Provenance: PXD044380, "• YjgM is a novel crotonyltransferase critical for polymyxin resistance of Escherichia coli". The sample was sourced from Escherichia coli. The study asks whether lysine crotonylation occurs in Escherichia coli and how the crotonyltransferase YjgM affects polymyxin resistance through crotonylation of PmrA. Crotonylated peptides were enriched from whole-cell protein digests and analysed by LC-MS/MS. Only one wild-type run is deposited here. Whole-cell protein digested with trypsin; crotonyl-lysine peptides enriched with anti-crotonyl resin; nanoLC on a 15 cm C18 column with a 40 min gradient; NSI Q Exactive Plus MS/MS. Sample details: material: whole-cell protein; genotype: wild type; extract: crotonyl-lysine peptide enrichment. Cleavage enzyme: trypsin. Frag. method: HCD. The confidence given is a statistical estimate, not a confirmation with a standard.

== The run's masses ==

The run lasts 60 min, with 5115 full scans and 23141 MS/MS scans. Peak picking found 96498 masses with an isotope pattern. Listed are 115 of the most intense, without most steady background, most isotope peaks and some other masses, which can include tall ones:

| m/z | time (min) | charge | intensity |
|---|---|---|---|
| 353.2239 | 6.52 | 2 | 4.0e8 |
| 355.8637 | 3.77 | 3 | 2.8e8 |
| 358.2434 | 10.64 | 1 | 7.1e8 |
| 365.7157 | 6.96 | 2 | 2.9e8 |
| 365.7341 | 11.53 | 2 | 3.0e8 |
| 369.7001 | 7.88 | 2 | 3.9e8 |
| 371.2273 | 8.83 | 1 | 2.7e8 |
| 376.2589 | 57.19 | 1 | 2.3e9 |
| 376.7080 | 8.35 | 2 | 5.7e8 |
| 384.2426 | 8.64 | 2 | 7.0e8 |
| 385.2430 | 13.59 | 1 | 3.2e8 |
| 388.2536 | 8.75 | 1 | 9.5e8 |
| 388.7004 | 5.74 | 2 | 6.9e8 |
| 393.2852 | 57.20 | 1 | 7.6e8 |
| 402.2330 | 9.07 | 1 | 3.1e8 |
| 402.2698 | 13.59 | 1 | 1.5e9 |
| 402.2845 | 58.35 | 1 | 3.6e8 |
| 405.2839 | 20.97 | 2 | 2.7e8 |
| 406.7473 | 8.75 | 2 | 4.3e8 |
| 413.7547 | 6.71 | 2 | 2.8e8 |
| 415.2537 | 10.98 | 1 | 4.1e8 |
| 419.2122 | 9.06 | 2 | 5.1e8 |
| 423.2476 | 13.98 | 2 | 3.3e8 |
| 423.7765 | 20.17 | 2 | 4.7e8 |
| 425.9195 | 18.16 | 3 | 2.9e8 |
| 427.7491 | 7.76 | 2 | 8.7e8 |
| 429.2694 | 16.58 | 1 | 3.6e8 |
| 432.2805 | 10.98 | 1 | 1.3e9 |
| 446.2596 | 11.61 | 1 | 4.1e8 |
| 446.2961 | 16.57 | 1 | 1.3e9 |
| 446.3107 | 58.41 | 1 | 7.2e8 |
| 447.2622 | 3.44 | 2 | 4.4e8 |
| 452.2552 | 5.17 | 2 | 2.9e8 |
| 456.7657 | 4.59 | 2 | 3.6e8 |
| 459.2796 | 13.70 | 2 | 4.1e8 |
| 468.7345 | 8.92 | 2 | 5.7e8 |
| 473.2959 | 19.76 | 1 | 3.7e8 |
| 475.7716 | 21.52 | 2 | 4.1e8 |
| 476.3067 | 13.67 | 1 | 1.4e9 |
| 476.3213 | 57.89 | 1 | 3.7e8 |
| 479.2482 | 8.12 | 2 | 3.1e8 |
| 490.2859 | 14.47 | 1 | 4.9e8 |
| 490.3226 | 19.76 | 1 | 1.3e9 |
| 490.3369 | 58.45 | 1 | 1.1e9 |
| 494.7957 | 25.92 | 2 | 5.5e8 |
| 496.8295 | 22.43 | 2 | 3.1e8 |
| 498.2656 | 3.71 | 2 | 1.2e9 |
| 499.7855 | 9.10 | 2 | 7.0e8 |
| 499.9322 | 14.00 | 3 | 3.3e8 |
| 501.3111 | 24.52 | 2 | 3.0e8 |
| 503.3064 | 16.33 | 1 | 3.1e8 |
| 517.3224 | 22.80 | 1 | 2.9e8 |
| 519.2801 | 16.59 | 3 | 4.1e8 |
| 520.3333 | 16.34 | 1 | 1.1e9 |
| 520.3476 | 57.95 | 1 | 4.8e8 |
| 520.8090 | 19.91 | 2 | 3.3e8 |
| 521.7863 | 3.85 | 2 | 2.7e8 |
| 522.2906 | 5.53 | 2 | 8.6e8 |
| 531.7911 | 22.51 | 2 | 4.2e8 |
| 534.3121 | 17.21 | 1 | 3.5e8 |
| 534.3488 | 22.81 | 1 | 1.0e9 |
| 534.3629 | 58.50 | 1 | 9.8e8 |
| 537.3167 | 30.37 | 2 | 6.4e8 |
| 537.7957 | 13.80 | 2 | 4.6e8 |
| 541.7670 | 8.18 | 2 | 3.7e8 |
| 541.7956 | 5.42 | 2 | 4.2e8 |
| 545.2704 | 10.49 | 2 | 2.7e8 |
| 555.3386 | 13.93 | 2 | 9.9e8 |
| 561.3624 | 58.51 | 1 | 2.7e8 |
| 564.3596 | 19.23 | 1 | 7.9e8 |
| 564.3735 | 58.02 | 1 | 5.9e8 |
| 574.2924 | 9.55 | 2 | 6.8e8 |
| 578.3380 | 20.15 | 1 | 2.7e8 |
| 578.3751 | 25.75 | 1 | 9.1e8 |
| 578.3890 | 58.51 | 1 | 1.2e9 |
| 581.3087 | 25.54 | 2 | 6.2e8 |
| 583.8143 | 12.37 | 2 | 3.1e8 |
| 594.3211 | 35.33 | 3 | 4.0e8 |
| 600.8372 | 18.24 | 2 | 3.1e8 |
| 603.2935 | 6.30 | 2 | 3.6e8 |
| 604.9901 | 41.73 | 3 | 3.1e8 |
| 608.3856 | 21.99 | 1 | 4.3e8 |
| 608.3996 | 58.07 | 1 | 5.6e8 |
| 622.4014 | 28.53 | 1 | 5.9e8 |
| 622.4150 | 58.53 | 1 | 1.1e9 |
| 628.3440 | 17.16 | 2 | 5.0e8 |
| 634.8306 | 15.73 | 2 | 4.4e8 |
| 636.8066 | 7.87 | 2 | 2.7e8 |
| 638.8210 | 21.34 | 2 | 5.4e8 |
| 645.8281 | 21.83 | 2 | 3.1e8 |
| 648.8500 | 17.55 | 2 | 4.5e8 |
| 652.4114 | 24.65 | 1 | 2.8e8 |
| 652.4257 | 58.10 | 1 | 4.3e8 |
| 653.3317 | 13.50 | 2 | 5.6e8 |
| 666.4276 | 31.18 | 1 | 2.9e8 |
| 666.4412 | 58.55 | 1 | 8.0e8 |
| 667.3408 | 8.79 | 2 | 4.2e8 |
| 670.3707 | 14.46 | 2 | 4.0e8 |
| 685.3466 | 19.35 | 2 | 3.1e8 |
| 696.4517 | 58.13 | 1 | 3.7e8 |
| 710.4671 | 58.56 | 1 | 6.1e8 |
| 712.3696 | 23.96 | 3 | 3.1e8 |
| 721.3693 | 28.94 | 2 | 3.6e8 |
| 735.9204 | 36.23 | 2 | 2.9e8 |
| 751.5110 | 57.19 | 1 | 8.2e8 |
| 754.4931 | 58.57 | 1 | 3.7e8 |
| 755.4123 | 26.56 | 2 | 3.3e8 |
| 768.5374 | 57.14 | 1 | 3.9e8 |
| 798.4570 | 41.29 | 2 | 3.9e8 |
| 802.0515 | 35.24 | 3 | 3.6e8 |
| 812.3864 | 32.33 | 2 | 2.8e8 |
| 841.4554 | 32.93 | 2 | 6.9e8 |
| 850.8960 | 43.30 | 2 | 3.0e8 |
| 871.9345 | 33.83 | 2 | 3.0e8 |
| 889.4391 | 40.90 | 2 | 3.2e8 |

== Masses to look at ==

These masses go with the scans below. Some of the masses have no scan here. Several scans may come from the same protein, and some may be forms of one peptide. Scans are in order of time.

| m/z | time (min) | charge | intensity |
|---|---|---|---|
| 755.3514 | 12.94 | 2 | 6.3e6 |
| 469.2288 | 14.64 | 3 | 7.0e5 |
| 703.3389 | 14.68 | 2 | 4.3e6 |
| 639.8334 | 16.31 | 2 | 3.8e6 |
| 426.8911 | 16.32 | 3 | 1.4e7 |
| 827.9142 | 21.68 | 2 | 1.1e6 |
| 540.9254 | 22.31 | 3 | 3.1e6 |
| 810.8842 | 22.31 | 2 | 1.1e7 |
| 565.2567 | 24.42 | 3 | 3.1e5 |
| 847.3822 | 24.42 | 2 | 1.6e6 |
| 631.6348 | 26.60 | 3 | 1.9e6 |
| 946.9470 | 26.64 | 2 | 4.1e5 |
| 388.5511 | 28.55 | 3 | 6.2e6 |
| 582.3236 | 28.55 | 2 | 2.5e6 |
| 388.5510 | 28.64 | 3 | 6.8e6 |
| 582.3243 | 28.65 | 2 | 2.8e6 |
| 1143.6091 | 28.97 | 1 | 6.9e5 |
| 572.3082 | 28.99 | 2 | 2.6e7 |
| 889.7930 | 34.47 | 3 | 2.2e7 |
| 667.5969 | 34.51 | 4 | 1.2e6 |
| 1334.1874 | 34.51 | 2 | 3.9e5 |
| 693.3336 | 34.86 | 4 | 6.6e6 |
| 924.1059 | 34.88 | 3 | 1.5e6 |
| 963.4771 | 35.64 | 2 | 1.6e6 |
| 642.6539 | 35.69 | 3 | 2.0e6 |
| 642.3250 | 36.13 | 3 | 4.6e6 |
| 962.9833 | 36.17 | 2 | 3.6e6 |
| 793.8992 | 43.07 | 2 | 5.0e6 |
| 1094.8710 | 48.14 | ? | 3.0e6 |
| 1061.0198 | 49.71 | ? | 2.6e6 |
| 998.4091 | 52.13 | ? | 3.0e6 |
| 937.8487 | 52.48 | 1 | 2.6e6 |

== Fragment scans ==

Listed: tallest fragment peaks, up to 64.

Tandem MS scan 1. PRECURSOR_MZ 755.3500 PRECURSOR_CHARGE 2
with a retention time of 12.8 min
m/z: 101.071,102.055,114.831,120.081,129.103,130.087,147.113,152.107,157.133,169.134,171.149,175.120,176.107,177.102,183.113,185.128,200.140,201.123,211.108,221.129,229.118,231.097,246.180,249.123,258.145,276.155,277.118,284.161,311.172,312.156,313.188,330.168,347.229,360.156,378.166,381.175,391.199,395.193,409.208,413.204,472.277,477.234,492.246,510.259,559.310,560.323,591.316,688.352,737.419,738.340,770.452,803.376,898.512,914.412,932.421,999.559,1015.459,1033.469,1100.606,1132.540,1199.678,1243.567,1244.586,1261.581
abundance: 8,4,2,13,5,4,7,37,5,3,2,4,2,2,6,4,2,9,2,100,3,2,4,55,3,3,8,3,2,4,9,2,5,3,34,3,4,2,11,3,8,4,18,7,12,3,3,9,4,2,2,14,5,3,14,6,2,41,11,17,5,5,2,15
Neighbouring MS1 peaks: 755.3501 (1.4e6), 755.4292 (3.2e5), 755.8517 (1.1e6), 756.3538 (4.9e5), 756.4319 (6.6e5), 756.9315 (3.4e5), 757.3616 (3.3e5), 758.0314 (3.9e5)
Ion assignments: 147.113 is y1 +K, 276.155 is y2 +E, 472.277 is y3 +K(+68.03), 559.310 is y4 +S, 688.352 is y5 +E, 803.376 is y6 +D, 932.421 is y7 +E, 1033.469 is y8 +T, 1132.540 is y9 +V, 1261.581 is y10 +E, 249.123 is b2 +TF, 378.166 is b3 +E, 477.234 is b4 +V, 129.103 is y1-H2O, 130.087 is y1-NH3, 258.145 is y2-H2O, 914.412 is y7-H2O, 1015.459 is y8-H2O, 1243.567 is y10-H2O, 360.156 is b3-H2O, 221.129 is a2, 183.113 is internal VT-H2O, 201.123 is internal VT, 211.108 is internal EV-H2O, 229.118 is internal EV, 231.097 is internal TE, 277.118 is internal FE, 284.161 is internal SK(+68.03), 312.156 is internal EVT-H2O, 330.168 is internal EVT, 395.193 is internal ESK(+68.03)-H2O, 413.204 is internal ESK(+68.03), 102.055 is imm. E, 120.081 is imm. F
Best hit: TFEVTEDESK(+68.03)EK
Chance of being right: 0.99
Protein: Leucine--tRNA ligase (leuS, P07813)

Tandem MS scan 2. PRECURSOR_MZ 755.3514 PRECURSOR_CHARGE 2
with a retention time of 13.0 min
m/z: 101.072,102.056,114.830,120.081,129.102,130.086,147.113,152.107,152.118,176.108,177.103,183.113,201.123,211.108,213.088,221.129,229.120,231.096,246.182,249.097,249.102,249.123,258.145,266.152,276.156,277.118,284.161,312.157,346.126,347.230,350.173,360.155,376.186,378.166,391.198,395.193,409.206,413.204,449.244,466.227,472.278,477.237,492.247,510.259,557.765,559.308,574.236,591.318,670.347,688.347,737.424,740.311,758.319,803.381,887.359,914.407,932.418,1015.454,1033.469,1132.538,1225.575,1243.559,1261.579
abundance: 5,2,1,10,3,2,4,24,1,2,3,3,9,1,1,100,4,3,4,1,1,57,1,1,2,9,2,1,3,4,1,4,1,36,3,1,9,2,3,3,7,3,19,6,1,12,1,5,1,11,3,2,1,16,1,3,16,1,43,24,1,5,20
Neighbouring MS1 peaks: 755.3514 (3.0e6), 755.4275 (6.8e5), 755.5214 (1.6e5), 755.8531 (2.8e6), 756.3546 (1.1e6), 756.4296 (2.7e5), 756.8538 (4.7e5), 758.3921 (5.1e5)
Same precursor as scan 1 and at about the same time. Recurring here: that scan's y3, y4, y5, y6, y7, y8, y9 and y10.
Ion assignments: 147.113 is y1 +K, 276.156 is y2 +E, 472.278 is y3 +K(+68.03), 559.308 is y4 +S, 688.347 is y5 +E, 803.381 is y6 +D, 932.418 is y7 +E, 1033.469 is y8 +T, 1132.538 is y9 +V, 1261.579 is y10 +E, 249.123 is b2 +TF, 378.166 is b3 +E, 477.237 is b4 +V, 129.102 is y1-H2O, 130.086 is y1-NH3, 258.145 is y2-H2O, 670.347 is y5-H2O, 914.407 is y7-H2O, 1015.454 is y8-H2O, 557.765 is y9-H2O++, 1243.559 is y10-H2O, 360.155 is b3-H2O, 221.129 is a2, 350.173 is a3, 183.113 is internal VT-H2O, 201.123 is internal VT, 211.108 is internal EV-H2O, 213.088 is internal TE-H2O, 229.120 is internal EV, 231.096 is internal TE, 266.152 is internal SK(+68.03)-H2O, 277.118 is internal FE, 284.161 is internal SK(+68.03), 346.126 is internal TED, 376.186 is internal FEV, 395.193 is internal ESK(+68.03)-H2O, 413.204 is internal ESK(+68.03), 102.056 is imm. E, 120.081 is imm. F
Best hit: TFEVTEDESK(+68.03)EK
Chance of being right: 0.99
Protein: Leucine--tRNA ligase (leuS, P07813)

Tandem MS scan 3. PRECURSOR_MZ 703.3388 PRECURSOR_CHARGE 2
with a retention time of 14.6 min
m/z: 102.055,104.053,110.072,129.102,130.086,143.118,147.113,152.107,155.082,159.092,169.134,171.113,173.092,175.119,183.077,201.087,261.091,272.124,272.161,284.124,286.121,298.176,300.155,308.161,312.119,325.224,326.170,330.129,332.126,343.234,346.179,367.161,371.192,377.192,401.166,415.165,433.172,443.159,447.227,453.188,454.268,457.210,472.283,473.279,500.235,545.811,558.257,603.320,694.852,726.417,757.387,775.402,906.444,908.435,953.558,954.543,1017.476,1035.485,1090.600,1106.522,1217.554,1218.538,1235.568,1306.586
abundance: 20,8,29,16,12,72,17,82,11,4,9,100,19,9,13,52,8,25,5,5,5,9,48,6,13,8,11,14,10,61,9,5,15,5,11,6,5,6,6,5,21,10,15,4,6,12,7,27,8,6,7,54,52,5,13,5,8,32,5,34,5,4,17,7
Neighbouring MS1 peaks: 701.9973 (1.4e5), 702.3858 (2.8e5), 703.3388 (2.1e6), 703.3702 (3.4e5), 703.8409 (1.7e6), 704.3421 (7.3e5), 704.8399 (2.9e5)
Ion assignments: 147.113 is y1 +K, 343.234 is y2 +K(+68.03), 603.320 is y4 +ME, 775.402 is y6 +AT, 906.444 is y7 +M, 1035.485 is y8 +E, 1106.522 is y9 +A, 1235.568 is y10 +E, 171.113 is b2 +VA, 300.155 is b3 +E, 371.192 is b4 +A, 500.235 is b5 +E, 129.102 is y1-H2O, 130.086 is y1-NH3, 325.224 is y2-H2O, 454.268 is y3-H2O, 757.387 is y6-H2O, 1017.476 is y8-H2O, 1217.554 is y10-H2O, 1218.538 is y10-NH3, 143.118 is a2, 272.161 is a3, 155.082 is internal AT-H2O, 173.092 is internal AT, 183.077 is internal AE-H2O, 201.087 is internal AE, 261.091 is internal EM, 272.124 is internal AEA, 298.176 is internal EK(+68.03)-CO, 308.161 is internal EK(+68.03)-H2O, 312.119 is internal EAE-H2O, 326.170 is internal EK(+68.03), 330.129 is internal EAE, 332.126 is internal AEM, 401.166 is internal AEAE, 433.172 is internal EMAT, 457.210 is internal MEK(+68.03), 558.257 is internal TMEK(+68.03), 102.055 is imm. E, 104.053 is imm. M
Best hit: VAEAEMATMEK(+68.03)K
Chance of being right: 0.99
Protein: Leucine--tRNA ligase (leuS, P07813)

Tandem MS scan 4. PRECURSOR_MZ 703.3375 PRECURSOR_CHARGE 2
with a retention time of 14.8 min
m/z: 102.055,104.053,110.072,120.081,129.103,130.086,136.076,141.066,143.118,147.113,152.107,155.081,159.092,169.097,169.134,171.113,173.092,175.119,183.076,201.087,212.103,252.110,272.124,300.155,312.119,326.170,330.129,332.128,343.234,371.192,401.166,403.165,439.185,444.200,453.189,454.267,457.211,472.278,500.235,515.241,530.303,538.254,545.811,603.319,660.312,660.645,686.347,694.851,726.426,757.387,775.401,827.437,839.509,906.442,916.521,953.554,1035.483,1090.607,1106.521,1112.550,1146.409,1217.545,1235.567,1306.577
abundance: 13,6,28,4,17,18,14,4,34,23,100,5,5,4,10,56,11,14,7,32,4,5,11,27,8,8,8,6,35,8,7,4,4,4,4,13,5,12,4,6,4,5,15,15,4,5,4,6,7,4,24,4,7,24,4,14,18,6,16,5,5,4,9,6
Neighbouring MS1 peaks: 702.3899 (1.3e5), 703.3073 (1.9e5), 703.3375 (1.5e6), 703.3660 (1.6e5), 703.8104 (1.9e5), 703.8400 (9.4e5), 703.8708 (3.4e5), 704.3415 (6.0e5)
Same precursor as scan 3 and at about the same time. Recurring here: that scan's y1, y2, y4, y6, y7, y8, y9 and y10.
Ion assignments: 147.113 is y1 +K, 343.234 is y2 +K(+68.03), 472.278 is y3 +E, 603.319 is y4 +M, 775.401 is y6 +AT, 906.442 is y7 +M, 1035.483 is y8 +E, 1106.521 is y9 +A, 1235.567 is y10 +E, 171.113 is b2 +VA, 300.155 is b3 +E, 371.192 is b4 +A, 500.235 is b5 +E, 129.103 is y1-H2O, 130.086 is y1-NH3, 454.267 is y3-H2O, 757.387 is y6-H2O, 1217.545 is y10-H2O, 143.118 is a2, 155.081 is internal AT-H2O, 173.092 is internal AT, 183.076 is internal AE-H2O, 201.087 is internal AE, 272.124 is internal AEA, 312.119 is internal EAE-H2O, 326.170 is internal EK(+68.03), 330.129 is internal EAE, 332.128 is internal AEM, 401.166 is internal AEAE, 403.165 is internal AEMA, 457.211 is internal MEK(+68.03), 102.055 is imm. E, 104.053 is imm. M
Best hit: VAEAEMATMEK(+68.03)K
Chance of being right: 0.99
Protein: Leucine--tRNA ligase (leuS, P07813)

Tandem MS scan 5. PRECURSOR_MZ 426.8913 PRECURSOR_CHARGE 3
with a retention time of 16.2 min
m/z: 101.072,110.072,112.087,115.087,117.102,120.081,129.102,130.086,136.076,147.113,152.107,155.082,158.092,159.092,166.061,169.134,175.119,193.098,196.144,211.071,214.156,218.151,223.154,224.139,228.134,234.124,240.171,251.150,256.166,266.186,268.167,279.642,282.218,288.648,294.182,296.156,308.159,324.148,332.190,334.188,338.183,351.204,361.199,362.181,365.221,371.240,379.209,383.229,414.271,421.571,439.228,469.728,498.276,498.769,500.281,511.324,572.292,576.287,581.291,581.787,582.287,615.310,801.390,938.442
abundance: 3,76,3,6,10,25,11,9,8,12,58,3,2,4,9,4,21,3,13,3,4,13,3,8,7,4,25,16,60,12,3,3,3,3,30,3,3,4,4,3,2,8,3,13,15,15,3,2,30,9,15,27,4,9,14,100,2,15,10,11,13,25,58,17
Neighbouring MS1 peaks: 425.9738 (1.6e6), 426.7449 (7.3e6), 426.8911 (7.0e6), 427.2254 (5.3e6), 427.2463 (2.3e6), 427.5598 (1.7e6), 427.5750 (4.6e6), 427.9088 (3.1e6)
Ion assignments: 175.119 is y1 +R, 371.240 is y2 +K(+68.03), 500.281 is y3 +E, 615.310 is y4 +D, 308.159 is y4++, 801.390 is y5 +W, 938.442 is y6 +H, 469.728 is y6++, 228.134 is b2 +VQ, 158.092 is y1-NH3, 581.291 is y8-H2O++, 581.787 is y8-NH3++, 379.209 is internal QLH, 101.072 is imm. Q, 110.072 is imm. H, 112.087 is imm. R-NH3, 159.092 is imm. W, 582.287 is y8-NH3++ iso1
Best hit: VQLHWDEK(+68.03)R
Chance of being right: 0.99
Protein: Leucine--tRNA ligase (leuS, P07813)

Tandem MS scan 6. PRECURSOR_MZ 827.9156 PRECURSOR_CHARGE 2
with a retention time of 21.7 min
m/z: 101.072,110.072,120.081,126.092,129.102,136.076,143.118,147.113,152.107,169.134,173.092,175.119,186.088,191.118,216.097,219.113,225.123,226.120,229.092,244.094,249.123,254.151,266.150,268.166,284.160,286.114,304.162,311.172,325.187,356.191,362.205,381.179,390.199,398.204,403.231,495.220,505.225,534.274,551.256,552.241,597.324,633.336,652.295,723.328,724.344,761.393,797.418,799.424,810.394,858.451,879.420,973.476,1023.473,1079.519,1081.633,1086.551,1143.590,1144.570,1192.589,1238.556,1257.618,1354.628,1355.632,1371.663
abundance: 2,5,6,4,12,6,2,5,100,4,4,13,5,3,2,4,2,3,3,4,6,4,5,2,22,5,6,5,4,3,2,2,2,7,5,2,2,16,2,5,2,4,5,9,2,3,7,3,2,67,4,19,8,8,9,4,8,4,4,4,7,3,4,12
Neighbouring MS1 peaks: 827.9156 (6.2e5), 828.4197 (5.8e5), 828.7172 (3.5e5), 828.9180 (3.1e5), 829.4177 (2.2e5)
Ion assignments: 175.119 is y1 +R, 304.162 is y2 +E, 403.231 is y3 +V, 534.274 is y4 +M, 633.336 is y5 +V, 761.393 is y6 +Q, 858.451 is y7 +P, 973.476 is y8 +D, 1086.551 is y9 +I, 1143.590 is y10 +G, 1257.618 is y11 +N, 1371.663 is y12 +N, 284.160 is b2 +SK(+68.03), 398.204 is b3 +N, 1354.628 is y12-NH3, 266.150 is b2-H2O, 381.179 is b3-NH3, 495.220 is b4-NH3, 551.256 is b5-H2O, 552.241 is b5-NH3, 226.120 is internal PQ, 229.092 is internal NN, 286.114 is internal NNG, 311.172 is internal K(+68.03)N, 325.187 is internal PQV, 101.072 is imm. Q, 1355.632 is y12-NH3 iso1
Best hit: SK(+68.03)NNGIDPQVMVER
Chance of being right: 0.99
Protein: Leucine--tRNA ligase (leuS, P07813)

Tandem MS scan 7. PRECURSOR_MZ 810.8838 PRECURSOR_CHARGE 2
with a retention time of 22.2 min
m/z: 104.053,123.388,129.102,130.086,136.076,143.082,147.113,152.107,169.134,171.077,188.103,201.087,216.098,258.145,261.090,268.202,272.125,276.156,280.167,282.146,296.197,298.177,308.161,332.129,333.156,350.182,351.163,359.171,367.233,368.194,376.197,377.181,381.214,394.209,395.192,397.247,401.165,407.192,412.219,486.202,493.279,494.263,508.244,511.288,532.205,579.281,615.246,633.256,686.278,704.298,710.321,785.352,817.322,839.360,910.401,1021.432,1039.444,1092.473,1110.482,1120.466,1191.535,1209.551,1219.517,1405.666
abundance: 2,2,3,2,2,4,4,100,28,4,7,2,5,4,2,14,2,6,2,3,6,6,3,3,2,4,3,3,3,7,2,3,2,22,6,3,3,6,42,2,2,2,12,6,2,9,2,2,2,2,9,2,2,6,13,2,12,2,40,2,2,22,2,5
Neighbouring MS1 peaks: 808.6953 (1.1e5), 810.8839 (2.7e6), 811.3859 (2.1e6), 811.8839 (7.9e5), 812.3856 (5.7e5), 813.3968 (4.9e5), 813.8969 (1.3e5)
Ion assignments: 147.113 is y1 +K, 276.156 is y2 +E, 407.192 is y3 +M, 508.244 is y4 +T, 579.281 is y5 +A, 710.321 is y6 +M, 839.360 is y7 +E, 910.401 is y8 +A, 1039.444 is y9 +E, 1110.482 is y10 +A, 1209.551 is y11 +V, 1405.666 is y12 +K(+68.03), 216.098 is b2 +NT, 412.219 is b3 +K(+68.03), 511.288 is b4 +V, 129.102 is y1-H2O, 130.086 is y1-NH3, 258.145 is y2-H2O, 1021.432 is y9-H2O, 1092.473 is y10-H2O, 1191.535 is y11-H2O, 394.209 is b3-H2O, 395.192 is b3-NH3, 493.279 is b4-H2O, 494.263 is b4-NH3, 188.103 is a2, 201.087 is internal AE, 261.090 is internal EM, 268.202 is internal K(+68.03)V-CO, 272.125 is internal AEA, 280.167 is internal TK(+68.03)-H2O, 296.197 is internal K(+68.03)V, 298.177 is internal TK(+68.03), 332.129 is internal AEM, 367.233 is internal K(+68.03)VA, 397.247 is internal TK(+68.03)V, 401.165 is internal AEAE, 104.053 is imm. M
Best hit: NTK(+68.03)VAEAEMATMEK
Chance of being right: 0.99
Protein: Leucine--tRNA ligase (leuS, P07813)

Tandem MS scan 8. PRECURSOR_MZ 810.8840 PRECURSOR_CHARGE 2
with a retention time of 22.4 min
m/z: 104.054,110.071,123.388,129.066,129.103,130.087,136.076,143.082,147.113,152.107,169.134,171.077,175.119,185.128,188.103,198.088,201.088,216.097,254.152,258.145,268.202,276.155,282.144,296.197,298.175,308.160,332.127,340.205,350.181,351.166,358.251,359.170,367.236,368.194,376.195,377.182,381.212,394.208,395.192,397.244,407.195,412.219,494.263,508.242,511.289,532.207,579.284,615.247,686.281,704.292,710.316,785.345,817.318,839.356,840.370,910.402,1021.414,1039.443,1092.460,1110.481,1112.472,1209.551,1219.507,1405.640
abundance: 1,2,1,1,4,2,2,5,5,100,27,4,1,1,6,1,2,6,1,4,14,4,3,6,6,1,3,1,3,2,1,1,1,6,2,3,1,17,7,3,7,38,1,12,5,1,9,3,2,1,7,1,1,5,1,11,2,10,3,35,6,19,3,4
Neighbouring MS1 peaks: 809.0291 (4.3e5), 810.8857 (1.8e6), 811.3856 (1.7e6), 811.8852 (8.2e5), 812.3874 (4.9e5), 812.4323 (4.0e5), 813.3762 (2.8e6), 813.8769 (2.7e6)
The same precursor as scan 7 and at about the same time. The peaks in common include that scan's y4, y5, y6, y7, y8, y9, y10 and y11.
Ion assignments: 147.113 is y1 +K, 276.155 is y2 +E, 407.195 is y3 +M, 508.242 is y4 +T, 579.284 is y5 +A, 710.316 is y6 +M, 839.356 is y7 +E, 910.402 is y8 +A, 1039.443 is y9 +E, 1110.481 is y10 +A, 1209.551 is y11 +V, 216.097 is b2 +NT, 412.219 is b3 +K(+68.03), 511.289 is b4 +V, 129.103 is y1-H2O, 130.087 is y1-NH3, 258.145 is y2-H2O, 1092.460 is y10-H2O, 198.088 is b2-H2O, 394.208 is b3-H2O, 395.192 is b3-NH3, 494.263 is b4-NH3, 188.103 is a2, 201.088 is internal AE, 268.202 is internal K(+68.03)V-CO, 296.197 is internal K(+68.03)V, 298.175 is internal TK(+68.03), 332.127 is internal AEM, 367.236 is internal K(+68.03)VA, 397.244 is internal TK(+68.03)V, 104.054 is imm. M
Best hit: NTK(+68.03)VAEAEMATMEK
Chance of being right: 0.99
Protein: Leucine--tRNA ligase (leuS, P07813)

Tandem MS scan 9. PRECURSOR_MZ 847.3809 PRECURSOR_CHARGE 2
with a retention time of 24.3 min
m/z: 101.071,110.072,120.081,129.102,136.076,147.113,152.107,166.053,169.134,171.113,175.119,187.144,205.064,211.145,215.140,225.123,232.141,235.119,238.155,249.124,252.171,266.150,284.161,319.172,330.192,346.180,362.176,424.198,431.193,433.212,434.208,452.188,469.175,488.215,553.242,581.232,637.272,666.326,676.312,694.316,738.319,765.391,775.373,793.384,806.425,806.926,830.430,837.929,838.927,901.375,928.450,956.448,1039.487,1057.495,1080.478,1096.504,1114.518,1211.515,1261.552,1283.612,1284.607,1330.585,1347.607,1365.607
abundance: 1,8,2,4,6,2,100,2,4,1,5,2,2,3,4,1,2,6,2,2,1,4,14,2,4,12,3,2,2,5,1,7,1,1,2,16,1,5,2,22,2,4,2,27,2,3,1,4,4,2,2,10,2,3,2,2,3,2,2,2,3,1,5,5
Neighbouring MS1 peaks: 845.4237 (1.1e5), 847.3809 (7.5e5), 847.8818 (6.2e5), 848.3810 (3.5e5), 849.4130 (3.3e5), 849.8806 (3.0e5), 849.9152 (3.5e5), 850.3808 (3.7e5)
Ion assignments: 346.180 is y2 +K(+68.03)M, 433.212 is y3 +S, 637.272 is y5 +GM(+15.99), 738.319 is y6 +T, 901.375 is y7 +Y, 452.188 is b5, 581.232 is b6 +E, 694.316 is b7 +L, 793.384 is b8 +V, 956.448 is b9 +Y, 1057.495 is b10 +T, 1114.518 is b11 +G, 1261.552 is b12 +M(+15.99), 676.312 is b7-H2O, 775.373 is b8-H2O, 1039.487 is b10-H2O, 1096.504 is b11-H2O, 1330.585 is b13-H2O, 666.326 is a7, 765.391 is a8, 928.450 is a9, 431.193 is internal M(+15.99)SK(+68.03), 469.175 is internal YTGM(+15.99), 488.215 is internal GM(+15.99)SK(+68.03), 110.072 is imm. H, 136.076 is imm. Y
Best hit: DAAGHELVYTGM(+15.99)SK(+68.03)M
Chance of being right: 0.90
Protein: Leucine--tRNA ligase (leuS, P07813)

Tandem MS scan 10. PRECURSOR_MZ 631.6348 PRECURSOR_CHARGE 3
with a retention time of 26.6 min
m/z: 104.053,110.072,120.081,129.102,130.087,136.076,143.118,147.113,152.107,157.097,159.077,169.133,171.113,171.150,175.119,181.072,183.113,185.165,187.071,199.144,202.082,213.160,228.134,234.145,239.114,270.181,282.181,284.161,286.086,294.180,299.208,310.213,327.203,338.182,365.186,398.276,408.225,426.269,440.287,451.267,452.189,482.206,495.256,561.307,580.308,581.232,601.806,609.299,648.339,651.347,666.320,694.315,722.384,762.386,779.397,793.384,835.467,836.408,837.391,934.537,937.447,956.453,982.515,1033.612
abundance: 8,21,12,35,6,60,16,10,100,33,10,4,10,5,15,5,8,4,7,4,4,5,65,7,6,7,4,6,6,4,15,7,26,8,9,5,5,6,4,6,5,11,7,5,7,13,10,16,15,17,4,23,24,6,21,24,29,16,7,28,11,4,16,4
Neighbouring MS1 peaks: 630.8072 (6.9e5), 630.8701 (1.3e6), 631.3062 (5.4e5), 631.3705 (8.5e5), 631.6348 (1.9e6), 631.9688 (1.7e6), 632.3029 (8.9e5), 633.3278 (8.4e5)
Relative to scan 9, the neutral mass is about 199.14 Da heavier. Shared peaks include scan 9's b5, b6, b7, b8 and b9. Moved by the same mass: scan 9's y5 to 836.408 (y7 here), y6 to 937.447 (y8 here).
Ion assignments: 147.113 is y1 +K, 234.145 is y2 +S, 365.186 is y3 +M, 561.307 is y4 +K(+68.03), 648.339 is y5 +S, 836.408 is y7 +GM, 937.447 is y8 +T, 187.071 is b2 +DA, 452.189 is b5 +AGH, 581.232 is b6 +E, 694.315 is b7 +L, 793.384 is b8 +V, 956.453 is b9 +Y, 129.102 is y1-H2O, 130.087 is y1-NH3, 159.077 is a2, 666.320 is a7, 104.053 is imm. M, 110.072 is imm. H, 136.076 is imm. Y
Best hit: DAAGHELVYTGMSK(+68.03)MSK
Chance of being right: 0.99
Protein: Leucine--tRNA ligase (leuS, P07813)

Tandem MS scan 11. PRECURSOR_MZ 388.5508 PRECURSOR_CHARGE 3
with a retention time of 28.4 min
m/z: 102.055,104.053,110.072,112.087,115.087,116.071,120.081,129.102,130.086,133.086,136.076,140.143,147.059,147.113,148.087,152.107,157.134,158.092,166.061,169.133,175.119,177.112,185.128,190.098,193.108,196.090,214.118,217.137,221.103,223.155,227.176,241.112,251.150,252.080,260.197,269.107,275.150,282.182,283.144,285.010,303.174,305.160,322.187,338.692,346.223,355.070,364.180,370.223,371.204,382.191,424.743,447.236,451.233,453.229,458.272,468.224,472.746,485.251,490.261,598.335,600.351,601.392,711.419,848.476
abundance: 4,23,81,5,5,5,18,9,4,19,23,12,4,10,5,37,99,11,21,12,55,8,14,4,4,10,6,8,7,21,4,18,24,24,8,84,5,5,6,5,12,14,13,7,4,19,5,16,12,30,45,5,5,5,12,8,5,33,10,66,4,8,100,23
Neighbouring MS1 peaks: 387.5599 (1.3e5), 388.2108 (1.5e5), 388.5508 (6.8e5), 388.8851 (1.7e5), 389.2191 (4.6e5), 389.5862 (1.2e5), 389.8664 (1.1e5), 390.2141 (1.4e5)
Ion assignments: 175.119 is y1 +R, 322.187 is y2 +F, 485.251 is y3 +Y, 598.335 is y4 +L, 711.419 is y5 +L, 848.476 is y6 +H, 424.743 is y6++, 490.261 is y7++ +M, 185.128 is b2 +AI, 453.229 is b4 +MH, 158.092 is y1-NH3, 305.160 is y2-NH3, 468.224 is y3-NH3, 157.134 is a2, 223.155 is internal HL-CO, 227.176 is internal LL, 241.112 is internal MH-CO, 251.150 is internal HL, 269.107 is internal MH, 382.191 is internal IMH, 104.053 is imm. M, 110.072 is imm. H, 112.087 is imm. R-NH3, 120.081 is imm. F, 136.076 is imm. Y
Best hit: AIMHLLYFR
Chance of being right: 0.99
Protein: Leucine--tRNA ligase (leuS, P07813)

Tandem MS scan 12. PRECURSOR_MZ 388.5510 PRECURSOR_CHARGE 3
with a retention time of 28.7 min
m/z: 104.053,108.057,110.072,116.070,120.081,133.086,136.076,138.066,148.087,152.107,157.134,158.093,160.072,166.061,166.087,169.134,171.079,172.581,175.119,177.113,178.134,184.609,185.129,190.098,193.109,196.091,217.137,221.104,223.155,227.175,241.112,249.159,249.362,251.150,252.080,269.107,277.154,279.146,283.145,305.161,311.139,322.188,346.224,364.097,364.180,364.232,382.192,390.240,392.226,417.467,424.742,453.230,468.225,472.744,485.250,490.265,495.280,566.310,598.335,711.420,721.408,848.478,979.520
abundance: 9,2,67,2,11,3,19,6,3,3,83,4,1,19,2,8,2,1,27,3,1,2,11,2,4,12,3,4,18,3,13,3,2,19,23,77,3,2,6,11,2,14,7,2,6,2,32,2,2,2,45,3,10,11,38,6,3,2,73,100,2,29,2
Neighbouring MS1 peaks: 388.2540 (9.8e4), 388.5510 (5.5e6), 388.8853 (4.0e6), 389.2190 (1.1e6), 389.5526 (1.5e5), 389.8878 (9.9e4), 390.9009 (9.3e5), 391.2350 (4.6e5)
The same precursor as scan 11 and at about the same time. The peaks in common include scan 11's y1, y2, y3, y4, y5, y6, y6++ and y7++.
Ion assignments: 175.119 is y1 +R, 322.188 is y2 +F, 485.250 is y3 +Y, 598.335 is y4 +L, 711.420 is y5 +L, 848.478 is y6 +H, 424.742 is y6++, 979.520 is y7 +M, 490.265 is y7++, 185.129 is b2 +AI, 453.230 is b4 +MH, 566.310 is b5 +L, 158.093 is y1-NH3, 305.161 is y2-NH3, 468.225 is y3-NH3, 157.134 is a2, 223.155 is internal HL-CO, 227.175 is internal LL, 241.112 is internal MH-CO, 249.159 is internal LY-CO, 251.150 is internal HL, 269.107 is internal MH, 277.154 is internal LY, 283.145 is internal YF-CO, 311.139 is internal YF, 364.232 is internal HLL, 382.192 is internal IMH, 390.240 is internal LLY, 104.053 is imm. M, 110.072 is imm. H, 120.081 is imm. F, 136.076 is imm. Y
Best hit: AIMHLLYFR
Chance of being right: 0.99
Protein: Leucine--tRNA ligase (leuS, P07813)

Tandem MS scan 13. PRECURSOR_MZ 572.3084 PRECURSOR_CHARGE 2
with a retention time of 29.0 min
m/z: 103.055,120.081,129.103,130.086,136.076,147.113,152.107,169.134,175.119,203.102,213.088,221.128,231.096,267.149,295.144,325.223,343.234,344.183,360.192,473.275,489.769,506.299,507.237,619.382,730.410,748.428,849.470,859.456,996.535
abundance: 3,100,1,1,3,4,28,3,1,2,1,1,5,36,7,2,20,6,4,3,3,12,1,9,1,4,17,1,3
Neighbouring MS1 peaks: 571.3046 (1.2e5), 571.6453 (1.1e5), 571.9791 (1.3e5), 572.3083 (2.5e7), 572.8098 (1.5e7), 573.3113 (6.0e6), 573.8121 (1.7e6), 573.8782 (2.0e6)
Ion assignments: 147.113 is y1 +K, 343.234 is y2 +K(+68.03), 506.299 is y3 +Y, 619.382 is y4 +L, 748.428 is y5 +E, 849.470 is y6 +T, 996.535 is y7 +F, 295.144 is b2 +FF, 129.103 is y1-H2O, 130.086 is y1-NH3, 325.223 is y2-H2O, 730.410 is y5-H2O, 489.769 is y7-H2O++, 267.149 is a2, 203.102 is internal TE-CO, 213.088 is internal TE-H2O, 231.096 is internal TE, 344.183 is internal TEL, 360.192 is internal YK(+68.03), 473.275 is internal LYK(+68.03), 120.081 is imm. F, 136.076 is imm. Y
Best hit: FFTELYK(+68.03)K
Chance of being right: 0.99
Protein: Leucine--tRNA ligase (leuS, P07813)

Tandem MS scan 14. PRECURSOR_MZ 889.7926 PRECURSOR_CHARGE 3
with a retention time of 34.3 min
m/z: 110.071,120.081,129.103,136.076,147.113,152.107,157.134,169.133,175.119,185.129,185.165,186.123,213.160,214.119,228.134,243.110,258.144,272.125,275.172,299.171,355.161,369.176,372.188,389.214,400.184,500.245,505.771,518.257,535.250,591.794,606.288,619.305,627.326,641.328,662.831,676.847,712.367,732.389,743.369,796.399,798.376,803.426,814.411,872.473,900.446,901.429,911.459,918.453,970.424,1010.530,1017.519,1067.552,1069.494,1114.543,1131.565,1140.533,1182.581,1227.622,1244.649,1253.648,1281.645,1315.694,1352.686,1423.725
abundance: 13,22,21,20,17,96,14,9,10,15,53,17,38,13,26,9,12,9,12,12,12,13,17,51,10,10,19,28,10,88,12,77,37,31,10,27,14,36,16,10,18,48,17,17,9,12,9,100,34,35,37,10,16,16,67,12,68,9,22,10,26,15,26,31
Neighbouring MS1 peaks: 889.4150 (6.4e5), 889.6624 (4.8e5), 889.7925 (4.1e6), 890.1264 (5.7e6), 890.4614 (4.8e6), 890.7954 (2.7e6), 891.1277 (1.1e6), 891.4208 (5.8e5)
Ion assignments: 147.113 is y1 +K, 275.172 is y2 +Q, 389.214 is y3 +N, 518.257 is y4 +E, 619.305 is y5 +T, 732.389 is y6 +L, 803.426 is y7 +A, 918.453 is y8 +D, 1017.519 is y9 +V, 1131.565 is y10 +N, 1244.649 is y11 +L, 1315.694 is y12 +A, 213.160 is b2 +LV, 743.369 is b6, 372.188 is b6++, 814.411 is b7 +A, 1010.530 is b8 +K(+68.03), 505.771 is b8++, 1067.552 is b9 +G, 1182.581 is b10 +D, 591.794 is b10++, 1281.645 is b11 +V, 641.328 is b11++, 1352.686 is b12 +A, 676.847 is b12++, 1423.725 is b13 +A, 712.367 is b13++, 129.103 is y1-H2O, 258.144 is y2-NH3, 500.245 is y4-H2O, 900.446 is y8-H2O, 901.429 is y8-NH3, 1114.543 is y10-NH3, 1227.622 is y11-NH3, 796.399 is b7-H2O, 185.165 is a2, 1253.648 is a11, 157.134 is internal AL-CO, 185.129 is internal AL, 186.123 is internal NV-CO, 214.119 is internal NV, 228.134 is internal LN, 243.110 is internal NQ, 272.125 is internal GDV, 299.171 is internal ALN, 369.176 is internal K(+68.03)GD, 400.184 is internal NVDA, 110.071 is imm. H, 136.076 is imm. Y
Best hit: LVYEHTAK(+68.03)GDVAALNVDALTENQK
Chance of being right: 0.99
Protein: Leucine--tRNA ligase (leuS, P07813)

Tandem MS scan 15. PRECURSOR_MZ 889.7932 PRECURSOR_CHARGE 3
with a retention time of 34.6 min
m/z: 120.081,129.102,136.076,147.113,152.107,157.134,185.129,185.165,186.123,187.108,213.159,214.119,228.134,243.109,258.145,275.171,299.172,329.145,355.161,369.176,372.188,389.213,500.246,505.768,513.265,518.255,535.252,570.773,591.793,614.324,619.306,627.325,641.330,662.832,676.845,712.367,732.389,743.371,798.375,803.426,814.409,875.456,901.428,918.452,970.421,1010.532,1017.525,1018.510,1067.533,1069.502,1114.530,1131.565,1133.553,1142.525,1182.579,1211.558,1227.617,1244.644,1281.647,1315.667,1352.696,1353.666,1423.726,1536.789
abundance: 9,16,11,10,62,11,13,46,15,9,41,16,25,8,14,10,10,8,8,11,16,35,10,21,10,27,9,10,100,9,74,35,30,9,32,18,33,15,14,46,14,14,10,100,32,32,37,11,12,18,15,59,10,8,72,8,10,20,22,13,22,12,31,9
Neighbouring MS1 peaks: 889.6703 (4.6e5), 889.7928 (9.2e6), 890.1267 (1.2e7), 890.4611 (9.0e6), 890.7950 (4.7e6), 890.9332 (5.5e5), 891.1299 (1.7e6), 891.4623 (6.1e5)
Same precursor as scan 14 and at about the same time. The peaks in common include scan 14's y4, y5, y6, y7, y8, y9, y10 and y11.
Ion assignments: 147.113 is y1 +K, 275.171 is y2 +Q, 389.213 is y3 +N, 518.255 is y4 +E, 619.306 is y5 +T, 732.389 is y6 +L, 803.426 is y7 +A, 918.452 is y8 +D, 1017.525 is y9 +V, 1131.565 is y10 +N, 1244.644 is y11 +L, 213.159 is b2 +LV, 743.371 is b6, 372.188 is b6++, 814.409 is b7 +A, 1010.532 is b8 +K(+68.03), 505.768 is b8++, 1182.579 is b10 +GD, 591.793 is b10++, 1281.647 is b11 +V, 641.330 is b11++, 1352.696 is b12 +A, 676.845 is b12++, 1423.726 is b13 +A, 712.367 is b13++, 1536.789 is b14 +L, 875.456 is b16++ +NV, 129.102 is y1-H2O, 258.145 is y2-NH3, 500.246 is y4-H2O, 901.428 is y8-NH3, 1114.530 is y10-NH3, 1227.617 is y11-NH3, 185.165 is a2, 157.134 is internal AL-CO, 185.129 is internal AL, 186.123 is internal NV-CO, 214.119 is internal NV, 228.134 is internal LN, 243.109 is internal NQ, 299.172 is internal ALN, 329.145 is internal NVD, 369.176 is internal K(+68.03)GD, 136.076 is imm. Y
Best hit: LVYEHTAK(+68.03)GDVAALNVDALTENQK
Chance of being right: 0.99
Protein: Leucine--tRNA ligase (leuS, P07813)

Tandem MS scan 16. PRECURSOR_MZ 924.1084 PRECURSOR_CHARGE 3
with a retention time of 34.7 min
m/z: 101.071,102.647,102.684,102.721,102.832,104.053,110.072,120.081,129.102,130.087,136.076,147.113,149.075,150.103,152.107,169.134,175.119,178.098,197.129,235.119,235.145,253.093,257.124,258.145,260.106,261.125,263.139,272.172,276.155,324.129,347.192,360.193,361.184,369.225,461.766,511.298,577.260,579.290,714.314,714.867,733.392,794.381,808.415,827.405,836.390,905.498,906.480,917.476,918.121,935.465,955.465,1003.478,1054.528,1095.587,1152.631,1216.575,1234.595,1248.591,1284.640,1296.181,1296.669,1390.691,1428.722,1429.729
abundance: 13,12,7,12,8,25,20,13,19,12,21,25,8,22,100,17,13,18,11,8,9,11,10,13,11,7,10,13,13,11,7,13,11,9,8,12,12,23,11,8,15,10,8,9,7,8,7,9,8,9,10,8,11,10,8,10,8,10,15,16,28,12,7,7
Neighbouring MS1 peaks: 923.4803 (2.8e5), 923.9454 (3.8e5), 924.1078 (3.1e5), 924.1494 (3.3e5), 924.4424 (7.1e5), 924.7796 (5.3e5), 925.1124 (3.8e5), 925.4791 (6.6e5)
Ion assignments: 147.113 is y1 +K, 276.155 is y2 +E, 577.260 is y4 +WD, 714.314 is y5 +H, 827.405 is y6 +L, 955.465 is y7 +Q, 1054.528 is y8 +V, 260.106 is b2 +MQ, 129.102 is y1-H2O, 130.087 is y1-NH3, 258.145 is y2-H2O, 101.071 is imm. Q, 104.053 is imm. M, 110.072 is imm. H, 136.076 is imm. Y
Best hit: MQEQYRPEEIESK(+68.03)VQLHWDEK
Chance of being right: 0.90
Protein: Leucine--tRNA ligase (leuS, P07813)

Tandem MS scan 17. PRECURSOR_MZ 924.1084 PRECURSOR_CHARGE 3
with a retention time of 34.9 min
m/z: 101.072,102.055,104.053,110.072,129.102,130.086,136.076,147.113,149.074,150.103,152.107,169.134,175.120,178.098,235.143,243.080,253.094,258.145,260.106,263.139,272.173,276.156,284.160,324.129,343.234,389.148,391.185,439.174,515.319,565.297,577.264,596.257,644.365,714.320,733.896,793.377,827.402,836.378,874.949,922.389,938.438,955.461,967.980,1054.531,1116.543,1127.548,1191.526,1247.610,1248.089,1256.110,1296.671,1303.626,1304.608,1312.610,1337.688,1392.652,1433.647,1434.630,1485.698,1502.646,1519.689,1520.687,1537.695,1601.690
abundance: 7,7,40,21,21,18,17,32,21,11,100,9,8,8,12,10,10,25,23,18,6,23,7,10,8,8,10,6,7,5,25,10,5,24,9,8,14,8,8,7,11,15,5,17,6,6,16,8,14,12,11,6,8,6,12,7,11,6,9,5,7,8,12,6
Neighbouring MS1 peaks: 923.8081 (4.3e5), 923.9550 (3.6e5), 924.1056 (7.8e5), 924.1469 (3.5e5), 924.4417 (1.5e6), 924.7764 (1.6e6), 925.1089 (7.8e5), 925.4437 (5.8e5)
The same precursor as scan 16 and at about the same time. The peaks in common include that scan's b2, y1, y2, y4, y5, y6, y7 and y8.
Ion assignments: 147.113 is y1 +K, 276.156 is y2 +E, 391.185 is y3 +D, 577.264 is y4 +W, 714.320 is y5 +H, 827.402 is y6 +L, 955.461 is y7 +Q, 1054.531 is y8 +V, 1337.688 is y10 +SK(+68.03), 967.980 is y15++, 1127.548 is y17++ +YR, 1256.110 is y19++ +EQ, 260.106 is b2 +MQ, 389.148 is b3 +E, 836.378 is b6 +QYR, 1191.526 is b9 +PEE, 596.257 is b9++, 1304.608 is b10 +I, 1433.647 is b11 +E, 1520.687 is b12 +S, 1248.089 is b19++, 1312.610 is b20++ +E, 129.102 is y1-H2O, 130.086 is y1-NH3, 258.145 is y2-H2O, 938.438 is y7-NH3, 1247.610 is y19-NH3++, 243.080 is b2-NH3, 1502.646 is b12-H2O, 1303.626 is b20-H2O++, 284.160 is internal SK(+68.03), 439.174 is internal HWD, 101.072 is imm. Q, 102.055 is imm. E, 104.053 is imm. M, 110.072 is imm. H, 136.076 is imm. Y
Best hit: MQEQYRPEEIESK(+68.03)VQLHWDEK
Chance of being right: 0.99
Protein: Leucine--tRNA ligase (leuS, P07813)

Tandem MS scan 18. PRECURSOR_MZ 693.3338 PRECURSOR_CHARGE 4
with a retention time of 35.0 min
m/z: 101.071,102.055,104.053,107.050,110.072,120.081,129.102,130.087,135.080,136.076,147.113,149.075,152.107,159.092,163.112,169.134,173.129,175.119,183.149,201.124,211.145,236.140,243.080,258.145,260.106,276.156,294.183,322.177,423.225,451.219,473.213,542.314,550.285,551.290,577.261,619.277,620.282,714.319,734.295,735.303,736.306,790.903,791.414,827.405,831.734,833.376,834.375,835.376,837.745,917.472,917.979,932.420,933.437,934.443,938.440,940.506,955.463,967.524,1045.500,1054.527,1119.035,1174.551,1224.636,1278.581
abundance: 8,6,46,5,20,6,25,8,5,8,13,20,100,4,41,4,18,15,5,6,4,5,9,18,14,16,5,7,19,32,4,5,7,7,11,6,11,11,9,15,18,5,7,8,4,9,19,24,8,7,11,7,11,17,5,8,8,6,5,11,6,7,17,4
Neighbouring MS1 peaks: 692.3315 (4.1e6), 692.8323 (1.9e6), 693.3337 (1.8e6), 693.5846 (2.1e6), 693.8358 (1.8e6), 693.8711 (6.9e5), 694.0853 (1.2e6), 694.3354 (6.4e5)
The same neutral mass as scan 16, in a different charge state and at about the same time. The peaks in common include scan 16's b2, y1, y2, y4, y5, y6, y7 and y8.
Ion assignments: 147.113 is y1 +K, 276.156 is y2 +E, 577.261 is y4 +WD, 714.319 is y5 +H, 827.405 is y6 +L, 955.463 is y7 +Q, 1054.527 is y8 +V, 837.745 is y19+++, 260.106 is b2 +MQ, 129.102 is y1-H2O, 130.087 is y1-NH3, 258.145 is y2-H2O, 938.440 is y7-NH3, 243.080 is b2-NH3, 101.071 is imm. Q, 102.055 is imm. E, 104.053 is imm. M, 110.072 is imm. H, 136.076 is imm. Y, 159.092 is imm. W
Best hit: MQEQYRPEEIESK(+68.03)VQLHWDEK
Chance of being right: 0.90
Protein: Leucine--tRNA ligase (leuS, P07813)

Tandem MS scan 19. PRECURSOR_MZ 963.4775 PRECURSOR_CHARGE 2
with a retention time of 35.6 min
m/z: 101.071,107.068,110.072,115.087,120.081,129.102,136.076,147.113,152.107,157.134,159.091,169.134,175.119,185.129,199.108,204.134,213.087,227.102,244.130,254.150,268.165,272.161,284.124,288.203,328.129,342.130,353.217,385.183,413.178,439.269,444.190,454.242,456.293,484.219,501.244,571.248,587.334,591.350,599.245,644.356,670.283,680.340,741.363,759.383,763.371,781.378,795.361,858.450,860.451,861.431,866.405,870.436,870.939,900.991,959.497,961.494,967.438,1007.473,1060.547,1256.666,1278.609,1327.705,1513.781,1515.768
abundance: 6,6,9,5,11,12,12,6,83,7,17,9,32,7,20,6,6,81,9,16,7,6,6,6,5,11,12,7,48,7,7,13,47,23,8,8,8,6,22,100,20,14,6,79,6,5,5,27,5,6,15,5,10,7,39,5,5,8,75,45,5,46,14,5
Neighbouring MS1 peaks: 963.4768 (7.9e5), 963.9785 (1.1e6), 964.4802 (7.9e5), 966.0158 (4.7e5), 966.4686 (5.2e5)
Ion assignments: 175.119 is y1 +R, 288.203 is y2 +L, 456.293 is y4 +PA, 587.334 is y5 +M, 644.356 is y6 +G, 759.383 is y7 +N(+0.98), 858.450 is y8 +V, 959.497 is y9 +T, 1060.547 is y10 +T, 1256.666 is y11 +K(+68.03), 1327.705 is y12 +A, 1513.781 is y13 +W, 870.436 is y15++ +PE, 284.124 is b3 +ADP, 599.245 is b5 +EW, 670.283 is b6 +A, 866.405 is b7 +K(+68.03), 439.269 is y4-NH3, 861.431 is y15-H2O++, 571.248 is a5, 157.134 is internal AL-CO, 185.129 is internal AL, 199.108 is internal PE-CO, 213.087 is internal DP, 227.102 is internal PE, 268.165 is internal AK(+68.03), 342.130 is internal DPE, 454.242 is internal WAK(+68.03), 484.219 is internal PEWA, 680.340 is internal PEWAK(+68.03), 159.091 is imm. W, 870.939 is y15++ iso1
Best hit: ADPEWAK(+68.03)TTVN(+0.98)GMPALR
Chance of being right: 0.90
Protein: Leucine--tRNA ligase (leuS, P07813)

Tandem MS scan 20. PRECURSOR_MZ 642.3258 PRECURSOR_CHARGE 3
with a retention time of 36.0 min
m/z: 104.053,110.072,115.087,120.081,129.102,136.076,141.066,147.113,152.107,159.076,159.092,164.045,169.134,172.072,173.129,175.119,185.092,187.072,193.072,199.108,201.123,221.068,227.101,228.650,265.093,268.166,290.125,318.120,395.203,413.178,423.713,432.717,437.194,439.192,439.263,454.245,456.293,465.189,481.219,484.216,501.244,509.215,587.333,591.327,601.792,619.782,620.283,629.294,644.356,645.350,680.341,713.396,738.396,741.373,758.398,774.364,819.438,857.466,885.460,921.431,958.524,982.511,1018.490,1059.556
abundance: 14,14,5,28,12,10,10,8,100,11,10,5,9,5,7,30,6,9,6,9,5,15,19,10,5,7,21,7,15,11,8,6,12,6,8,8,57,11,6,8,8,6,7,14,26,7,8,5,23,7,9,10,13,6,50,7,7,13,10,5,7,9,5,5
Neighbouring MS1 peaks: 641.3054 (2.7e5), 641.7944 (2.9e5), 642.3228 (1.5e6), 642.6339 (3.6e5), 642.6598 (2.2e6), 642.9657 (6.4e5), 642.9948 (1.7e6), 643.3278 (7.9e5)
Against scan 19, the neutral mass is about 0.98 Da lighter. Shared peaks include scan 19's y1, y4, y5 and y6. Moved by the same mass: that scan's y7 to 758.398, y8 to 857.466, y9 to 958.524, y10 to 1059.556.
Ion assignments: 175.119 is y1 +R, 456.293 is y4 +PAL, 228.650 is y4++, 587.333 is y5 +M, 644.356 is y6 +G, 758.398 is y7 +N, 857.466 is y8 +V, 958.524 is y9 +T, 1059.556 is y10 +T, 187.072 is b2 +AD, 439.263 is y4-NH3, 741.373 is y7-NH3, 159.076 is a2, 454.245 is internal WAK(+68.03), 484.216 is internal PEWA, 680.341 is internal PEWAK(+68.03), 104.053 is imm. M, 159.092 is imm. W
Best hit: ADPEWAK(+68.03)TTVNGMPALR
Chance of being right: 0.99
Protein: Leucine--tRNA ligase (leuS, P07813)

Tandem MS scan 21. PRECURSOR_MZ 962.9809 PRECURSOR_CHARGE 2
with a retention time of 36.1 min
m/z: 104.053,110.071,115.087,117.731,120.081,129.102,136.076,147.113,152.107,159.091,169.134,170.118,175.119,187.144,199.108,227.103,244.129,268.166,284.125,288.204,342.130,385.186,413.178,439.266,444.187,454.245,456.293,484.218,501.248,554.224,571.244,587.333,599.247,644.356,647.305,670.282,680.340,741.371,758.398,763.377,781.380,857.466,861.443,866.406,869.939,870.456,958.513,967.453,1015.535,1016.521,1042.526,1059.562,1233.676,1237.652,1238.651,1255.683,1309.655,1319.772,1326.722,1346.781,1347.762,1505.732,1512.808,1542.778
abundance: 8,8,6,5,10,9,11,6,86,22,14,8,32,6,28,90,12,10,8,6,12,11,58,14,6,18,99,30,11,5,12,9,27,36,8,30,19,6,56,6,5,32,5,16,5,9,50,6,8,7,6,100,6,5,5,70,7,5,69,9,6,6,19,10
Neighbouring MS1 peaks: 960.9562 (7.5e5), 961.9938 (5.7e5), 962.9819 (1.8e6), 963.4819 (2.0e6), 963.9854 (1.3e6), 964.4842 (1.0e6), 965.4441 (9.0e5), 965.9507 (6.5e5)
Same neutral mass as scan 20, in a different charge state and at about the same time. Shared peaks include that scan's y1, y4, y5, y6, y7, y8, y9 and y10.
Ion assignments: 175.119 is y1 +R, 288.204 is y2 +L, 456.293 is y4 +PA, 587.333 is y5 +M, 644.356 is y6 +G, 758.398 is y7 +N, 857.466 is y8 +V, 958.513 is y9 +T, 1059.562 is y10 +T, 1255.683 is y11 +K(+68.03), 1326.722 is y12 +A, 1512.808 is y13 +W, 284.125 is b3 +ADP, 599.247 is b5 +EW, 670.282 is b6 +A, 866.406 is b7 +K(+68.03), 967.453 is b8 +T, 439.266 is y4-NH3, 741.371 is y7-NH3, 1042.526 is y10-NH3, 1238.651 is y11-NH3, 861.443 is y15-NH3++, 199.108 is internal PE-CO, 227.103 is internal PE, 268.166 is internal AK(+68.03), 342.130 is internal DPE, 454.245 is internal WAK(+68.03), 484.218 is internal PEWA, 680.340 is internal PEWAK(+68.03), 104.053 is imm. M, 159.091 is imm. W
Best hit: ADPEWAK(+68.03)TTVNGMPALR
Chance of being right: 0.99
Protein: Leucine--tRNA ligase (leuS, P07813)

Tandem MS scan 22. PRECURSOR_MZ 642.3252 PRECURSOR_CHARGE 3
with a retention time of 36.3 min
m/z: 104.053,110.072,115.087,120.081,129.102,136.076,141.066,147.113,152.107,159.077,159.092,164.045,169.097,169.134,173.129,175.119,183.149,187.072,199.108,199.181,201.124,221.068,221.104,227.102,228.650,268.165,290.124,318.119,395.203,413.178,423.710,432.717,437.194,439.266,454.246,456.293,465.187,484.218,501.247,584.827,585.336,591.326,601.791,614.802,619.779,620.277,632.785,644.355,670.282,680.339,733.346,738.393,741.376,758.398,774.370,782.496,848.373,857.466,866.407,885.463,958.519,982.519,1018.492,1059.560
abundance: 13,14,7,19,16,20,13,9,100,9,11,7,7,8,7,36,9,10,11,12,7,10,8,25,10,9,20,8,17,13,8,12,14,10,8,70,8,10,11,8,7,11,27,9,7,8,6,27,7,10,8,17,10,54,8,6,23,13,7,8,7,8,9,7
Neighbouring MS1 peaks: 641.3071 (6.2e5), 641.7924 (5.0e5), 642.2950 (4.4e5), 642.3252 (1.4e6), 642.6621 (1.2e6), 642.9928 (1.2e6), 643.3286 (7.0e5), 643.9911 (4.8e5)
The same precursor as scan 20 and at about the same time. Recurring here: scan 20's y1, y4, y4++, y6, y7, y8, y9 and y10.
Ion assignments: 175.119 is y1 +R, 456.293 is y4 +PAL, 228.650 is y4++, 644.355 is y6 +GM, 758.398 is y7 +N, 857.466 is y8 +V, 958.519 is y9 +T, 1059.560 is y10 +T, 187.072 is b2 +AD, 670.282 is b6, 866.407 is b7 +K(+68.03), 439.266 is y4-NH3, 741.376 is y7-NH3, 159.077 is a2, 454.246 is internal WAK(+68.03), 484.218 is internal PEWA, 680.339 is internal PEWAK(+68.03), 104.053 is imm. M, 159.092 is imm. W
Best hit: ADPEWAK(+68.03)TTVNGMPALR
Chance of being right: 0.99
Protein: Leucine--tRNA ligase (leuS, P07813)

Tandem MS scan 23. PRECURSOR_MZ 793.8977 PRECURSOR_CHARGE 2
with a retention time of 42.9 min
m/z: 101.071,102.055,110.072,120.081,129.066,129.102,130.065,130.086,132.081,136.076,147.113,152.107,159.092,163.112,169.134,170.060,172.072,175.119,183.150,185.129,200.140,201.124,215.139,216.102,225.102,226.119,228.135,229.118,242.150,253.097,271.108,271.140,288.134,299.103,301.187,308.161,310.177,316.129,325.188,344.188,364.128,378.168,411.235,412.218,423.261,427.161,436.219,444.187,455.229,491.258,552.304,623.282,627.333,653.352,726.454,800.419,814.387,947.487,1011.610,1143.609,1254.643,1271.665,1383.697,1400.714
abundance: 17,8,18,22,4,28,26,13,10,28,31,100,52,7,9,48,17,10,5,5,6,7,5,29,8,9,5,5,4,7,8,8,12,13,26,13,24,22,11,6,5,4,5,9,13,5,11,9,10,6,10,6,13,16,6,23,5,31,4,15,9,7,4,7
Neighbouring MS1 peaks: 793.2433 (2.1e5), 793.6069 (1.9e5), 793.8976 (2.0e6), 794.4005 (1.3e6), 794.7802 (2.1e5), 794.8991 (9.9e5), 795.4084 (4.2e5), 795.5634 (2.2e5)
Ion assignments: 147.113 is y1 +K, 310.177 is y2 +Y, 423.261 is y3 +L, 552.304 is y4 +E, 653.352 is y5 +T, 800.419 is y6 +F, 947.487 is y7 +F, 1143.609 is y8 +K(+68.03), 1271.665 is y9 +Q, 1400.714 is y10 +E, 316.129 is b2 +WE, 444.187 is b3 +Q, 129.102 is y1-H2O, 130.086 is y1-NH3, 1254.643 is y9-NH3, 627.333 is y9-H2O++, 427.161 is b3-NH3, 623.282 is b4-NH3, 288.134 is a2, 325.188 is internal QK(+68.03), 378.168 is internal FTE, 101.071 is imm. Q, 102.055 is imm. E, 120.081 is imm. F, 136.076 is imm. Y, 159.092 is imm. W
Best hit: WEQK(+68.03)FFTELYK
Chance of being right: 0.99
Protein: Leucine--tRNA ligase (leuS, P07813)

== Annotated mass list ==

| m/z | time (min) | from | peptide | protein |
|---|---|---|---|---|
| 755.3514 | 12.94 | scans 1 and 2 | TFEVTEDESK(+68.03)EK | leuS |
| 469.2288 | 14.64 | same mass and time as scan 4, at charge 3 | VAEAEMATMEK(+68.03)K | leuS |
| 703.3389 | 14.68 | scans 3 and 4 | VAEAEMATMEK(+68.03)K | leuS |
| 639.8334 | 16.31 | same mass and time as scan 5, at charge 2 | VQLHWDEK(+68.03)R | leuS |
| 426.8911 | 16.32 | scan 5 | VQLHWDEK(+68.03)R | leuS |
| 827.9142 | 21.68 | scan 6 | SK(+68.03)NNGIDPQVMVER | leuS |
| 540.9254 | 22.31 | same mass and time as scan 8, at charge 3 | NTK(+68.03)VAEAEMATMEK | leuS |
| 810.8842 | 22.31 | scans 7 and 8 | NTK(+68.03)VAEAEMATMEK | leuS |
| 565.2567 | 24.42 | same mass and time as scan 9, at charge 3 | DAAGHELVYTGM(+15.99)SK(+68.03)M | leuS |
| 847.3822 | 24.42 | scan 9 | DAAGHELVYTGM(+15.99)SK(+68.03)M | leuS |
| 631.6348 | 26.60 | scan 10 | DAAGHELVYTGMSK(+68.03)MSK | leuS |
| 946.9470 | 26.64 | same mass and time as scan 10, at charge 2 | DAAGHELVYTGMSK(+68.03)MSK | leuS |
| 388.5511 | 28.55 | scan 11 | AIMHLLYFR | leuS |
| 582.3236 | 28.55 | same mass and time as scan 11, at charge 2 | AIMHLLYFR | leuS |
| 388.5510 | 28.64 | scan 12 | AIMHLLYFR | leuS |
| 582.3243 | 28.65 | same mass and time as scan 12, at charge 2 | AIMHLLYFR | leuS |
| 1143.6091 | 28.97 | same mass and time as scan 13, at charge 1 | FFTELYK(+68.03)K | leuS |
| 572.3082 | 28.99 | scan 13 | FFTELYK(+68.03)K | leuS |
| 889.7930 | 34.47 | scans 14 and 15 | LVYEHTAK(+68.03)GDVAALNVDALTENQK | leuS |
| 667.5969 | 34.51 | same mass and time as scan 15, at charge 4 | LVYEHTAK(+68.03)GDVAALNVDALTENQK | leuS |
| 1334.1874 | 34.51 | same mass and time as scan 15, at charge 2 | LVYEHTAK(+68.03)GDVAALNVDALTENQK | leuS |
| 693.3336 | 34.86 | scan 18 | MQEQYRPEEIESK(+68.03)VQLHWDEK | leuS |
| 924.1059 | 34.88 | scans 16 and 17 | MQEQYRPEEIESK(+68.03)VQLHWDEK | leuS |
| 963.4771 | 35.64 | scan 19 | ADPEWAK(+68.03)TTVN(+0.98)GMPALR | leuS |
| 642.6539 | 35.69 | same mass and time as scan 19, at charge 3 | ADPEWAK(+68.03)TTVN(+0.98)GMPALR | leuS |
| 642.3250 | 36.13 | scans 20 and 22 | ADPEWAK(+68.03)TTVNGMPALR | leuS |
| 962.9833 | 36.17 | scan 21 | ADPEWAK(+68.03)TTVNGMPALR | leuS |
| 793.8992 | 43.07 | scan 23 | WEQK(+68.03)FFTELYK | leuS |
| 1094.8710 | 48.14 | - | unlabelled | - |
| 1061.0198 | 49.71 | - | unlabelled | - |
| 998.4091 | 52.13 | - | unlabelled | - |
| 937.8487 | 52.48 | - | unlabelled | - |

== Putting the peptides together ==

- Scans 1, 2, 3, 4, 5, 6, 7, 8, 9, 10, 11, 12, 13, 14, 15, 16, 17, 18, 19, 20, 21, 22 and 23: 13 peptides of Leucine--tRNA ligase (leuS, P07813). These scans cover residues 1-34, 135-146, 287-301, 469-485, 534-542, 606-636 and 676-699 of its 860 residues.